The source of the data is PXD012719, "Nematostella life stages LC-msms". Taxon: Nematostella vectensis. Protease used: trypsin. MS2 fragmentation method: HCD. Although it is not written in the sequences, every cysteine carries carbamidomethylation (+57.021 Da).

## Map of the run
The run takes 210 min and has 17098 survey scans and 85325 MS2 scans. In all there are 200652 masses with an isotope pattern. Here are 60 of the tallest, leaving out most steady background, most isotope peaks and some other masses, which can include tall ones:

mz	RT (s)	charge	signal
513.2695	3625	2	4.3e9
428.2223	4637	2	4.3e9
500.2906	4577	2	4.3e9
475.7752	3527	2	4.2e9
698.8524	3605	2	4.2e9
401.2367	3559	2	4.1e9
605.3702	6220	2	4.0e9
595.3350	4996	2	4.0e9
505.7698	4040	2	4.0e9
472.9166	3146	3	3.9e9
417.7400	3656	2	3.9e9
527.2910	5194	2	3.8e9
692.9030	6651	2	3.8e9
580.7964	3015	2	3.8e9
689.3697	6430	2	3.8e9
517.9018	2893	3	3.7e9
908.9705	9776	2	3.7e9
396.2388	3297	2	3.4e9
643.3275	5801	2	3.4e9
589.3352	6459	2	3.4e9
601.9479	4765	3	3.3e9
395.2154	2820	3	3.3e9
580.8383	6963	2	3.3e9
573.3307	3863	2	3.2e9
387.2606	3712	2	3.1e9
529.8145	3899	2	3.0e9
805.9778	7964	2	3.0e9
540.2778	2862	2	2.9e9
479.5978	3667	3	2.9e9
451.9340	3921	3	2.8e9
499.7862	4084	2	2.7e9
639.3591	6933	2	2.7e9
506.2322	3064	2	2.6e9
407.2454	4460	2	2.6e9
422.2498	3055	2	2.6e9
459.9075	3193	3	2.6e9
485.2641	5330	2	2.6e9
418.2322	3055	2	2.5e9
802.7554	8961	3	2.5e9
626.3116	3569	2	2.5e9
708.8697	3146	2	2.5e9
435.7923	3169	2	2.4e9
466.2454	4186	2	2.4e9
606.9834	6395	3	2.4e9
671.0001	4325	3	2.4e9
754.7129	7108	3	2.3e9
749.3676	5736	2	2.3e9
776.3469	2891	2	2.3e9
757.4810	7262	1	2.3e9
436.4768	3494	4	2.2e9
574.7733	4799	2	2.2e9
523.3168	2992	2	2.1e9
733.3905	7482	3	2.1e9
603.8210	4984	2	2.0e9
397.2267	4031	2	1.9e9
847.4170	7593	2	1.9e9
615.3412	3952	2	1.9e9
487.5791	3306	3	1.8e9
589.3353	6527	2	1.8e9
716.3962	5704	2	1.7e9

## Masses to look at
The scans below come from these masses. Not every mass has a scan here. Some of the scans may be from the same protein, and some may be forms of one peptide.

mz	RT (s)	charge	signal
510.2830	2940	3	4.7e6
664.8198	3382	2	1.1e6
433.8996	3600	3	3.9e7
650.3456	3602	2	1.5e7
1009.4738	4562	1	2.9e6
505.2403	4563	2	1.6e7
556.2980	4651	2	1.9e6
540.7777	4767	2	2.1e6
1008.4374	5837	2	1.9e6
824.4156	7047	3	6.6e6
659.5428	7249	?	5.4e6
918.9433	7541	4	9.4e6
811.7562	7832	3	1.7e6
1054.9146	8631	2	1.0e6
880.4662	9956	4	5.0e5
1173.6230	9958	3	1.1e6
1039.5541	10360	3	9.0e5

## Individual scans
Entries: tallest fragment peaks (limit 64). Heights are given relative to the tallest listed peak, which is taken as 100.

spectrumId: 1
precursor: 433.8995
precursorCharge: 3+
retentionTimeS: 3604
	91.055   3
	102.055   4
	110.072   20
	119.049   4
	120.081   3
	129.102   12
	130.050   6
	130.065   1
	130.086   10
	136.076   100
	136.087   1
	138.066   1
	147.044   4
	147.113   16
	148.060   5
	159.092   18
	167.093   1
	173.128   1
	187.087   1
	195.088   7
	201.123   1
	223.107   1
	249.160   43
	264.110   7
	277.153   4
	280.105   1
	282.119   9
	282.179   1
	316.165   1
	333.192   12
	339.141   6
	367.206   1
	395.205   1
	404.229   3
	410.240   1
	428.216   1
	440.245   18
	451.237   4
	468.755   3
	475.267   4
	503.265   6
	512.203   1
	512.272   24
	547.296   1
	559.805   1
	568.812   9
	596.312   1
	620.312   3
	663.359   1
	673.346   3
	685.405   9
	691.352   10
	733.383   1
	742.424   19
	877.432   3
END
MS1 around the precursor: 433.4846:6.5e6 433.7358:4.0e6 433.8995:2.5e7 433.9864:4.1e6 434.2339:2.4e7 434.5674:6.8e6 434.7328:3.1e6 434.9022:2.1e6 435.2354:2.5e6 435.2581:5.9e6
Candidate peptides:
1. YISGHGPLAAWK - confident, 99%
Source protein: 60S ribosomal protein L10 (NEMVEDRAFT_v1g178746, A7RJH6)
Peak annotations:
| m/z | ion |
|---|---|
| 136.076 | imm Y |
| 249.160 | a2+ |
| 512.272 | y10++ |
| 110.072 | imm H |
| 742.424 | y7+ |
| 159.092 | imm W |
| 440.245 | y8++ |
| 147.113 | y1+ |
| 129.102 | y1-H2O+ |
| 333.192 | y2+ |
| 130.086 | y1-NH3+ |
| 282.119 | int. SGH |
| 568.812 | y11++ |
| 685.405 | y6+ |
| 195.088 | int. GH |
| 264.110 | int. SGH-H2O |
| 339.141 | int. SGHG |
| 503.265 | y10-H2O++ |
| 475.267 | y4+ |
| 277.153 | b2+ |
| 404.229 | y3+ |
| 468.755 | y9++ |
| 167.093 | int. GH-CO |
| 559.805 | y11-H2O++ |
| 201.123 | int. IS |
| 395.205 | int. ISGH |
| 282.179 | int. PLA |
| 173.128 | int. IS-CO |
| 316.165 | y2-NH3+ |

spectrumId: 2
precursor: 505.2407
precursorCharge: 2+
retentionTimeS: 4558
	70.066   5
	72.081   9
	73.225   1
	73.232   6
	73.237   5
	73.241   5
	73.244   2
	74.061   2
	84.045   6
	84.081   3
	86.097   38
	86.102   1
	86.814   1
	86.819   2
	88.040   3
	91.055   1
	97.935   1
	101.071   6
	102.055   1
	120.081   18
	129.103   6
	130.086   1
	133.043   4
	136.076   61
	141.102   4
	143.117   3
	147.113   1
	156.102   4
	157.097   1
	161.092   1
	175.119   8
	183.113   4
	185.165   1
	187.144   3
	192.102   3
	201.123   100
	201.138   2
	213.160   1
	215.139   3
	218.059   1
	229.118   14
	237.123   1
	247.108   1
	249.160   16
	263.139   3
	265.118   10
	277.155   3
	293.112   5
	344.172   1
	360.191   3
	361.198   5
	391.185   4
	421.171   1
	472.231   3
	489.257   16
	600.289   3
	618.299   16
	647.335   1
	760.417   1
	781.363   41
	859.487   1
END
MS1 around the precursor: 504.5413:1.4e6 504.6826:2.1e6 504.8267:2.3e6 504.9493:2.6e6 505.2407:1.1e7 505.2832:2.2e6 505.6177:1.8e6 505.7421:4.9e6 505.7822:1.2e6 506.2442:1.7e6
Candidate peptides:
1. DIYEQWR - confident, 99%
Source protein: 60S ribosomal protein L10 (NEMVEDRAFT_v1g178746, A7RJH6)
Peak annotations:
| m/z | ion |
|---|---|
| 201.123 | a2+ |
| 136.076 | imm Y |
| 781.363 | y5+ |
| 86.097 | imm L/I |
| 618.299 | y4+ |
| 249.160 | int. IY-CO |
| 489.257 | y3+ |
| 229.118 | b2+ |
| 265.118 | int. YE-CO |
| 175.119 | y1+ |
| 84.045 | imm E-H2O |
| 101.071 | imm Q |
| 361.198 | y2+ |
| 293.112 | int. YE |
| 391.185 | y5++ |
| 600.289 | y4-H2O+ |
| 277.155 | int. IY |
| 88.040 | a1+ |
| 472.231 | y3-NH3+ |
| 421.171 | int. YEQ |
| 344.172 | y2-NH3+ |
| 102.055 | imm E |

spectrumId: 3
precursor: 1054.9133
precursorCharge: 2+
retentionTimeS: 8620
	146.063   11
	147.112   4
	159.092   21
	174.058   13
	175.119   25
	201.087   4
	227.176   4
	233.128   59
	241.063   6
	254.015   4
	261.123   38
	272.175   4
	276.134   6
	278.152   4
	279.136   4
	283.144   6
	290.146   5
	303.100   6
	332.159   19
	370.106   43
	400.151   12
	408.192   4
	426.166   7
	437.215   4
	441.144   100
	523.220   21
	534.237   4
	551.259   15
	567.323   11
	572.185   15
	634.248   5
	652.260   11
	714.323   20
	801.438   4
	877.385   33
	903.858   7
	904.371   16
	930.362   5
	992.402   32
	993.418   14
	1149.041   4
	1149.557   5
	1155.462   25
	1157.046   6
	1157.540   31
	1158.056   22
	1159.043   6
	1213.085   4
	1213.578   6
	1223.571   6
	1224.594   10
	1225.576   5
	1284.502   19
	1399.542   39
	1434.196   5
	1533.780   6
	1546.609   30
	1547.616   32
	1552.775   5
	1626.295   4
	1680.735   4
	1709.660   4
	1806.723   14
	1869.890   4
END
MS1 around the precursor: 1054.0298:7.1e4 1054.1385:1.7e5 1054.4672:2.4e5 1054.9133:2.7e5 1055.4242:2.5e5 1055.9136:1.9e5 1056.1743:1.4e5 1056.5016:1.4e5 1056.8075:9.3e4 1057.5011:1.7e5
Candidate peptides:
1. [+42.0106]-MEPYFDEYDYYNFDR - confident, 99%
Source protein: Nuclear protein 1 (NEMVEDRAFT_v1g176307, A7T1V1)
Peak annotations:
| m/z | ion |
|---|---|
| 1399.542 | y10+ |
| 877.385 | y6+ |
| 992.402 | y7+ |
| 1547.616 | y11+ 13C |
| 1546.609 | y11+ |
| 1155.462 | y8+ |
| 175.119 | y1+ |
| 523.220 | int. PYFD |
| 714.323 | y5+ |
| 1284.502 | y9+ |
| 551.259 | y4+ |
| 1806.723 | y13+ |
| 174.058 | b1+ |
| 400.151 | b3+ |
| 652.260 | int. PYFDE |
| 146.063 | a1+ |
| 903.858 | y13++ |
| 426.166 | int. YFD |
| 303.100 | b2+ |
| 634.248 | y9-NH3++ |
| 290.146 | y2+ |
| 1709.660 | y12+ |
| 534.237 | y4-NH3+ |
| 408.192 | int. PYF |
| 437.215 | y3+ |

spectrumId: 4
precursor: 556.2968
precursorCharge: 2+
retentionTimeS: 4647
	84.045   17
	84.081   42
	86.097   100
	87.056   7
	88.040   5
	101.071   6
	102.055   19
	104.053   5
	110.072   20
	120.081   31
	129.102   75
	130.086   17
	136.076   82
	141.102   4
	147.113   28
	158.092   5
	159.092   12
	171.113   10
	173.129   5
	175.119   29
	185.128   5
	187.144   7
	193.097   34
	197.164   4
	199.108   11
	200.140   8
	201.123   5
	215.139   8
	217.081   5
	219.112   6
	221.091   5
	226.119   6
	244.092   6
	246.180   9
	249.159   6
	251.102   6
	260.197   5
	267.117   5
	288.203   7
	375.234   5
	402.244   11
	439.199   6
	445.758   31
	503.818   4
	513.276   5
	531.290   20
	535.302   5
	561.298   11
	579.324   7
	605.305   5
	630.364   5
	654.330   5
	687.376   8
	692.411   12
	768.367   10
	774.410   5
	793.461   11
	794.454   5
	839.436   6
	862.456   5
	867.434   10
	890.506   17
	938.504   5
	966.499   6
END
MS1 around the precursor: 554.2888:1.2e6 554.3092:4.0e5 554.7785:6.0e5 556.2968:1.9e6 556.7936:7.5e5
Candidate peptides: no confident match

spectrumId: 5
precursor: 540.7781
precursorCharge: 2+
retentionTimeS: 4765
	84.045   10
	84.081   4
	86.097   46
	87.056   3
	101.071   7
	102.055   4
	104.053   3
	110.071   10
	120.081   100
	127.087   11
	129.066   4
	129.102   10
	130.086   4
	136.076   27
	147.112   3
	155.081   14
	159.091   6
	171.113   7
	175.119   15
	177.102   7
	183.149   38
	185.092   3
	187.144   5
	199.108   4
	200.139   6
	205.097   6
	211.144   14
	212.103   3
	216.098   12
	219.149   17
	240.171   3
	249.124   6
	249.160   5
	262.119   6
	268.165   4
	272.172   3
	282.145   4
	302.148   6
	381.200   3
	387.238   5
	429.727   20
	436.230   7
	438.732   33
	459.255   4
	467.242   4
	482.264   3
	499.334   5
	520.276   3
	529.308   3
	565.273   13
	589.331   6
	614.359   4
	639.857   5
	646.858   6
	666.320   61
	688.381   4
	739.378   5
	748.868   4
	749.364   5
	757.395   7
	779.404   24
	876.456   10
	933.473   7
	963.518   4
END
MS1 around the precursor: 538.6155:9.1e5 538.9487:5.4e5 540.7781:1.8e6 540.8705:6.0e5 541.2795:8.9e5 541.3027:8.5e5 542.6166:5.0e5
Candidate peptides:
1. FGPLTENFR - confident, 99%
Source protein: Amidophosphoribosyltransferase (NEMVEDRAFT_v1g248582, A7T274)
Peak annotations:
| m/z | ion |
|---|---|
| 120.081 | imm F |
| 666.320 | y5+ |
| 86.097 | imm L/I |
| 183.149 | int. PL-CO |
| 438.732 | y7++ |
| 779.404 | y6+ |
| 429.727 | y7-H2O++ |
| 175.119 | y1+ |
| 155.081 | int. GP |
| 211.144 | int. PL |
| 565.273 | y4+ |
| 127.087 | int. GP-CO |
| 84.045 | imm E-H2O |
| 876.456 | y7+ |
| 436.230 | y3+ |
| 177.102 | a2+ |
| 933.473 | y8+ |
| 302.148 | b3+ |
| 205.097 | b2+ |
| 262.119 | int. NF |
| 268.165 | int. GPL |
| 467.242 | y8++ |
| 102.055 | imm E |
| 381.200 | y6-H2O++ |
| 87.056 | imm N |

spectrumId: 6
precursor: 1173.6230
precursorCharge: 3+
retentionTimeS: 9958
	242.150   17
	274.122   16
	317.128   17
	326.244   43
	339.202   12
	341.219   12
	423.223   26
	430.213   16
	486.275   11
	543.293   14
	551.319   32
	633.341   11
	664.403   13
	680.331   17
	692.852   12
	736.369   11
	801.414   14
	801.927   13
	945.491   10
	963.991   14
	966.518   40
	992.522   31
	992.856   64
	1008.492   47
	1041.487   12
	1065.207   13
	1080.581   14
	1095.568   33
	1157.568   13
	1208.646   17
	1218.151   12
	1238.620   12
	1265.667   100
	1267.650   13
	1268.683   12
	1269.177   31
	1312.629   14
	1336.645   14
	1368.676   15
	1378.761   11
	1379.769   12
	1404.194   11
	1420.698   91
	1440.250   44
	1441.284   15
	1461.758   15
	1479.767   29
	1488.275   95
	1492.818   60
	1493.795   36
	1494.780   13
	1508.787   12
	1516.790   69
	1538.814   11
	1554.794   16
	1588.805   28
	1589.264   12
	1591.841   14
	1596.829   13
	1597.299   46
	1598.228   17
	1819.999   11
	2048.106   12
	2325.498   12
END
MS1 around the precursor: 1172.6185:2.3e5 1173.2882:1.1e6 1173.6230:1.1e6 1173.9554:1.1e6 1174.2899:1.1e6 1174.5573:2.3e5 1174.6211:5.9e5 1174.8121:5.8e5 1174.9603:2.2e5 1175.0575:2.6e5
Candidate peptides:
1. VLLCGPPNMTQFLLDNLVNLGLESSQIKFEK via the M+1 peak - confident, 99%
Source protein: Oxidoreductase NAD-binding domain-containing protein 1 (NEMVEDRAFT_v1g232587, A7S220)
Peak annotations:
| m/z | ion |
|---|---|
| 1265.667 | y11+ |
| 1488.275 | y26++ |
| 1516.790 | y27++ |
| 1492.818 | y13+ |
| 326.244 | b3+ |
| 966.518 | y8+ |
| 1095.568 | y9+ |
| 551.319 | y4+ |
| 1269.177 | y22++ 13C |
| 1479.767 | y26-NH3++ |
| 423.223 | y3+ |
| 1208.646 | y10+ |
| 242.150 | int. QI |
| 274.122 | int. LC |
| 1080.581 | y19++ |
| 1591.841 | y14+ |
| 543.293 | b5+ |
| 664.403 | y5+ |
| 1596.829 | y28++ |
| 1268.683 | y22++ |
| 1218.151 | y21++ |
| 1379.769 | y12+ 13C |
| 486.275 | b4+ |
| 633.341 | y11++ |
| 1378.761 | y12+ |

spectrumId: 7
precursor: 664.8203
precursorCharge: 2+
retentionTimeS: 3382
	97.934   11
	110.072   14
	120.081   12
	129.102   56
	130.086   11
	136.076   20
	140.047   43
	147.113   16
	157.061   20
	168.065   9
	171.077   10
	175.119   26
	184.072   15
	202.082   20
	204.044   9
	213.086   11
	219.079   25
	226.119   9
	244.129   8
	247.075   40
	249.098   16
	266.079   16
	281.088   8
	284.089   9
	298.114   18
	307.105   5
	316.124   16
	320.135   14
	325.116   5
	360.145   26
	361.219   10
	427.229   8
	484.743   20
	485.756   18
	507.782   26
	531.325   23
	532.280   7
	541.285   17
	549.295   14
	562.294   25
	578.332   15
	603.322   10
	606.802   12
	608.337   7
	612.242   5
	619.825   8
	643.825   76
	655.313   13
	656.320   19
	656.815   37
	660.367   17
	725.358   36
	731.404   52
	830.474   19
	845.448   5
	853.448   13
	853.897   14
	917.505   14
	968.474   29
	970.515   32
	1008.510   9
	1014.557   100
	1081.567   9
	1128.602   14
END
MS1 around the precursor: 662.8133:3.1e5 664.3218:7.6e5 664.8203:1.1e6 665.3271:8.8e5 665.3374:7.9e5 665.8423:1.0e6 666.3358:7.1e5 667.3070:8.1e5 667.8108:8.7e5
Candidate peptides:
1. DMIDKYTQTGR via the M+1 peak - confident, 99%
Source protein: Oxidoreductase NAD-binding domain-containing protein 1 (NEMVEDRAFT_v1g232587, A7S220)
Peak annotations:
| m/z | ion |
|---|---|
| 247.075 | b2+ |
| 725.358 | y6+ |
| 968.474 | y8+ |
| 175.119 | y1+ |
| 562.294 | y5+ |
| 219.079 | a2+ |
| 484.743 | y8++ |
| 136.076 | imm Y |
| 541.285 | y9++ |
| 655.313 | prec-H2O++ |
| 853.448 | y7+ |
| 606.802 | y10++ |
| 1081.567 | y9+ |
| 427.229 | y7++ |
| 532.280 | y9-H2O++ |

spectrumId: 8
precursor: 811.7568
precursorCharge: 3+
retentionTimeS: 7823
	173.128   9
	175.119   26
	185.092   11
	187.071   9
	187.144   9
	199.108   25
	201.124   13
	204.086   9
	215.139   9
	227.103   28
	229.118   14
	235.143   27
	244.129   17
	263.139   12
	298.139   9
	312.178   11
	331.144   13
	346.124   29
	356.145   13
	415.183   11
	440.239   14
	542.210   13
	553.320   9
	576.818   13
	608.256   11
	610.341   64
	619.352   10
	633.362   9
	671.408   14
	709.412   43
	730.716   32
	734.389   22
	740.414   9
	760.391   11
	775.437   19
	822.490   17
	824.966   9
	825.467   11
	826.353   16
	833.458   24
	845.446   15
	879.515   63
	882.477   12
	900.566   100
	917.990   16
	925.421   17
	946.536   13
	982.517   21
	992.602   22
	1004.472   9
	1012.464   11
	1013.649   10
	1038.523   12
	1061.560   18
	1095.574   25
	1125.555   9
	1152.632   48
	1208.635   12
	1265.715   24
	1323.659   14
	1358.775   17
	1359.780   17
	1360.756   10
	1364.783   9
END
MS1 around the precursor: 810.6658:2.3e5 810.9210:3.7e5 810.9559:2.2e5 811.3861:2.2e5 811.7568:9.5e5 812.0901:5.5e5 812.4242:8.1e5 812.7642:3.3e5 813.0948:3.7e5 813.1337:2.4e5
Candidate peptides:
1. GVSPEEADVANVICLGLVGLQHR - confident, 99%
Source protein: Amidophosphoribosyltransferase (NEMVEDRAFT_v1g248582, A7T274)
Peak annotations:
| m/z | ion |
|---|---|
| 610.341 | y5+ |
| 879.515 | y8+ |
| 1152.632 | y10+ |
| 709.412 | y6+ |
| 730.716 | y20+++ |
| 227.103 | int. PE |
| 175.119 | y1+ |
| 199.108 | int. PE-CO |
| 1095.574 | y20++ |
| 1265.715 | y11+ |
| 992.602 | y9+ |
| 982.517 | y18++ |
| 775.437 | y14++ |
| 822.490 | y7+ |
| 244.129 | b3+ |
| 440.239 | y3+ |
| 356.145 | int. PEE |
| 576.818 | y10++ |
| 542.210 | int. PEEAD |
| 331.144 | int. CLG |
| 882.477 | y16++ |
| 1038.523 | y19-NH3++ |
| 825.467 | y15++ 13C |
| 312.178 | y2+ |
| 185.092 | int. SP |
| 415.183 | int. EADV |
| 824.966 | y15++ |
| 1364.783 | y12+ |
| 187.071 | int. AD |
| 633.362 | y11++ |
| 553.320 | y4+ |

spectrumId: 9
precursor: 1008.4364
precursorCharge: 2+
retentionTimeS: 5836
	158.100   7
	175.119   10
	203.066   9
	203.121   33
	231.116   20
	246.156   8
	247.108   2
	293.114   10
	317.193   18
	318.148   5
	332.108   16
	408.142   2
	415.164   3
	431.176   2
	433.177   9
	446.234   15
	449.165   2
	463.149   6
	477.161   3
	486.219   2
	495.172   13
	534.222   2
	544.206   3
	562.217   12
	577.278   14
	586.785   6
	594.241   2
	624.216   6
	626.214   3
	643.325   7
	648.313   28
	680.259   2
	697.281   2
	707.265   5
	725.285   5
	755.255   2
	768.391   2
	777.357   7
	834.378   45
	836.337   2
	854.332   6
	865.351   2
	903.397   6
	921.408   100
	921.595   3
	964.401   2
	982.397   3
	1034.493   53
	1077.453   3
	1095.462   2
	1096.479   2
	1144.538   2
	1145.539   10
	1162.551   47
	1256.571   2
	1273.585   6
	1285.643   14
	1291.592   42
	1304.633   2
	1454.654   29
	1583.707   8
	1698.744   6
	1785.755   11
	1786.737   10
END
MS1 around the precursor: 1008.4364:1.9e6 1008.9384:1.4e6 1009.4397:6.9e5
Candidate peptides:
1. MVSDEYEQLSGEAMEAAR - confident, 99%
Source protein: 60S ribosomal protein L10 (NEMVEDRAFT_v1g178746, A7RJH6)
Peak annotations:
| m/z | ion |
|---|---|
| 921.408 | y9+ |
| 1034.493 | y10+ |
| 1162.551 | y11+ |
| 834.378 | y8+ |
| 1291.592 | y12+ |
| 203.121 | a2+ |
| 1454.654 | y13+ |
| 648.313 | y6+ |
| 231.116 | b2+ |
| 317.193 | y3+ |
| 332.108 | int. SDE |
| 446.234 | y4+ |
| 577.278 | y5+ |
| 495.172 | int. SDEY |
| 562.217 | b5+ |
| 1785.755 | y16+ |
| 1145.539 | y11-NH3+ |
| 293.114 | int. EY |
| 175.119 | y1+ |
| 433.177 | b4+ |
| 203.066 | int. SD |
| 246.156 | y2+ |
| 1583.707 | y14+ |
| 777.357 | y7+ |
| 1698.744 | y15+ |
| 854.332 | b7+ |
| 1273.585 | y12-H2O+ |
| 903.397 | y9-H2O+ |
| 318.148 | b3+ |
| 725.285 | b6+ |
| 707.265 | b6-H2O+ |
| 1077.453 | b9-H2O+ |
| 415.164 | b4-H2O+ |
| 544.206 | b5-H2O+ |
| 1144.538 | y11-H2O+ |
| 431.176 | int. VSDE |
| 1095.462 | b9+ |
| 408.142 | int. DEY |
| 534.222 | a5+ |
| 697.281 | a6+ |

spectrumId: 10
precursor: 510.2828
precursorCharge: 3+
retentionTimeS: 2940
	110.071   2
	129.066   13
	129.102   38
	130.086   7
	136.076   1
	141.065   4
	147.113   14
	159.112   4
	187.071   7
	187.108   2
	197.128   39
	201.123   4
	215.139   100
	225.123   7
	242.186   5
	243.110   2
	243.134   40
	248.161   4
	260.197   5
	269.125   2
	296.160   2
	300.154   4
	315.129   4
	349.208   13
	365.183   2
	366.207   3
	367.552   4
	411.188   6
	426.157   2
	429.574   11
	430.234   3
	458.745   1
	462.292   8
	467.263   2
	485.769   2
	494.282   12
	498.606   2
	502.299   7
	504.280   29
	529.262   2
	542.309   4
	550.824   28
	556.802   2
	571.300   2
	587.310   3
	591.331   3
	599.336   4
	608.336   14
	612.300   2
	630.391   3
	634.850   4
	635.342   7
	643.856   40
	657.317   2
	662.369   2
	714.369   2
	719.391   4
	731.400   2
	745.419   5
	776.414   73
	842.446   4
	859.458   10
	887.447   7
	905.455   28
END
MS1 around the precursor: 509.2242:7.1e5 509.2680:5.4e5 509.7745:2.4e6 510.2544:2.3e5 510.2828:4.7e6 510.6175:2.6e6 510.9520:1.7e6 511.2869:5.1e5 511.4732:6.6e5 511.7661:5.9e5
Candidate peptides: unknown

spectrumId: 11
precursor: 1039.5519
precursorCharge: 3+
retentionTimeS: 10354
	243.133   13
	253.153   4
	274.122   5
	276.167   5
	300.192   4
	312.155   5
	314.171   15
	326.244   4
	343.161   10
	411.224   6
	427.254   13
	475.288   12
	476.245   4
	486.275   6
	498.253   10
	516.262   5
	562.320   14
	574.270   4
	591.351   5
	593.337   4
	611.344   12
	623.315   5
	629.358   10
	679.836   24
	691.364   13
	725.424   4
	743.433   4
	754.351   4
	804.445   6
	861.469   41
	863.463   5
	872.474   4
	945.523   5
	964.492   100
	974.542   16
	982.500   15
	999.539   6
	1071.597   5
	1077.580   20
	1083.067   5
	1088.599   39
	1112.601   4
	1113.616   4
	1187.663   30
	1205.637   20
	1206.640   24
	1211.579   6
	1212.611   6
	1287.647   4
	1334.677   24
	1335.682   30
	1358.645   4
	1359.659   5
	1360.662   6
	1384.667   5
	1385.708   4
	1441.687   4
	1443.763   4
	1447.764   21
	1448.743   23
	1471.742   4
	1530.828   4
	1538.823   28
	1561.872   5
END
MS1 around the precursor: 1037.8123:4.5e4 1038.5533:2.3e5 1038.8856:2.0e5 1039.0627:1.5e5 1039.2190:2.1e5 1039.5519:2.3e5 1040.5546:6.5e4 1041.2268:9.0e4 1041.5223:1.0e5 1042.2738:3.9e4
Candidate peptides:
1. VLLCGPPNMTQFLLDNLVNLGLESSQIK via the M+3 peak - probable, 85%
2. VLLCGPPNMTQFLLDN[+0.9840]LVNLGLESSQIK via the M+2 peak - unlikely, 15%
Source protein: Oxidoreductase NAD-binding domain-containing protein 1 (NEMVEDRAFT_v1g232587, A7S220)
Peak annotations for the leading candidate:
| m/z | ion |
|---|---|
| 861.469 | y8+ |
| 1088.599 | y10+ |
| 1187.663 | y11+ |
| 974.542 | y9+ |
| 562.320 | y5+ |
| 691.364 | y6+ |
| 243.133 | int. LE |
| 475.288 | y4+ |
| 343.161 | int. LDN |
| 804.445 | y7+ |
| 1211.579 | b11+ |
| 1360.662 | b12+ 13C2 |
| 486.275 | b4+ |
| 1359.659 | b12+ 13C |
| 274.122 | int. LC |
| 1358.645 | b12+ |
| 1385.708 | y25-H2O++ |
| 1471.742 | b13+ |
| 326.244 | b3+ |

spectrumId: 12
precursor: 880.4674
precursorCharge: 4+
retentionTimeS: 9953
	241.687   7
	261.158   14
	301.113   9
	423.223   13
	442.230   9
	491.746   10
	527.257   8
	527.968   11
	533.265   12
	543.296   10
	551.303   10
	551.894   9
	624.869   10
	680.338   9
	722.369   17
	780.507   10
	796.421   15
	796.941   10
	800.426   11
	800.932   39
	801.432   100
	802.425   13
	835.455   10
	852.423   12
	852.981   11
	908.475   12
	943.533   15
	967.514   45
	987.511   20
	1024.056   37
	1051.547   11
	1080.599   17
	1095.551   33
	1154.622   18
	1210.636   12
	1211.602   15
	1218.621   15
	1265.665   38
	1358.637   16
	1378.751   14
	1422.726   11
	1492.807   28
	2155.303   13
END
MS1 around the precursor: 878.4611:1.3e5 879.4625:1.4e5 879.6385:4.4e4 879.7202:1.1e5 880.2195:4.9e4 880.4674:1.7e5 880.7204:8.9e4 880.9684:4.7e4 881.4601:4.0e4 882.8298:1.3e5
Candidate peptides:
1. VLLCGPPNMTQFLLDNLVNLGLESSQIKFEK via the M+1 peak - probable, 90%
Source protein: Oxidoreductase NAD-binding domain-containing protein 1 (NEMVEDRAFT_v1g232587, A7S220)
Peak annotations:
| m/z | ion |
|---|---|
| 967.514 | y17++ |
| 1265.665 | y11+ |
| 1024.056 | y18++ |
| 1095.551 | y9+ |
| 1492.807 | y13+ |
| 1080.599 | y19++ |
| 1358.637 | b12+ |
| 1211.602 | b11+ |
| 1378.751 | y12+ |
| 423.223 | y3+ |
| 852.981 | y15++ |
| 543.296 | b5+ |
| 442.230 | int. DNLV |

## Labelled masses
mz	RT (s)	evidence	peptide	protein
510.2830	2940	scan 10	not assigned	-
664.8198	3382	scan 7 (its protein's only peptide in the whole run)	DMIDKYTQTGR via the M+1 peak	Oxidoreductase NAD-binding domain-containing protein 1 (A7S220) (rests on one peptide)
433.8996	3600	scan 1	YISGHGPLAAWK	60S ribosomal protein L10 (A7RJH6)
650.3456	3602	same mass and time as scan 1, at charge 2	YISGHGPLAAWK	60S ribosomal protein L10 (A7RJH6)
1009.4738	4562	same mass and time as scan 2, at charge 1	DIYEQWR	60S ribosomal protein L10 (A7RJH6)
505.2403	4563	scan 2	DIYEQWR	60S ribosomal protein L10 (A7RJH6)
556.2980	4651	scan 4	not assigned	-
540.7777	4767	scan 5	FGPLTENFR	Amidophosphoribosyltransferase (A7T274)
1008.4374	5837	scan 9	MVSDEYEQLSGEAMEAAR	60S ribosomal protein L10 (A7RJH6)
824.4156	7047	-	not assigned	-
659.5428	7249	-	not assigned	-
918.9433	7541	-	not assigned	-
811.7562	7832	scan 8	GVSPEEADVANVICLGLVGLQHR	Amidophosphoribosyltransferase (A7T274)
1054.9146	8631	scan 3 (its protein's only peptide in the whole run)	[+42.0106]-MEPYFDEYDYYNFDR	Nuclear protein 1 (A7T1V1) (rests on one peptide)
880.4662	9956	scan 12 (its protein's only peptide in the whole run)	VLLCGPPNMTQFLLDNLVNLGLESSQIKFEK via the M+1 peak	Oxidoreductase NAD-binding domain-containing protein 1 (A7S220) (rests on one peptide)
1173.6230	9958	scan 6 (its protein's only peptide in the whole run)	VLLCGPPNMTQFLLDNLVNLGLESSQIKFEK via the M+1 peak	Oxidoreductase NAD-binding domain-containing protein 1 (A7S220) (rests on one peptide)
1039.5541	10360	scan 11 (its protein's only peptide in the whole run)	VLLCGPPNMTQFLLDNLVNLGLESSQIK via the M+3 peak	Oxidoreductase NAD-binding domain-containing protein 1 (A7S220) (rests on one peptide)

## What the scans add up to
- Scans 1, 2 and 9: 3 peptides of 60S ribosomal protein L10 (NEMVEDRAFT_v1g178746, A7RJH6). These scans cover residues 52-69, 179-185 and 199-210 of its 214 residues.
- Scans 5 and 8: 2 peptides of Amidophosphoribosyltransferase (NEMVEDRAFT_v1g248582, A7T274). These scans cover residues 24-46 and 386-394 of its 511 residues.
- Scans 6, 7, 11 and 12: 3 peptides of Oxidoreductase NAD-binding domain-containing protein 1 (NEMVEDRAFT_v1g232587, A7S220). These scans cover residues 238-248 and 268-298 of its 300 residues.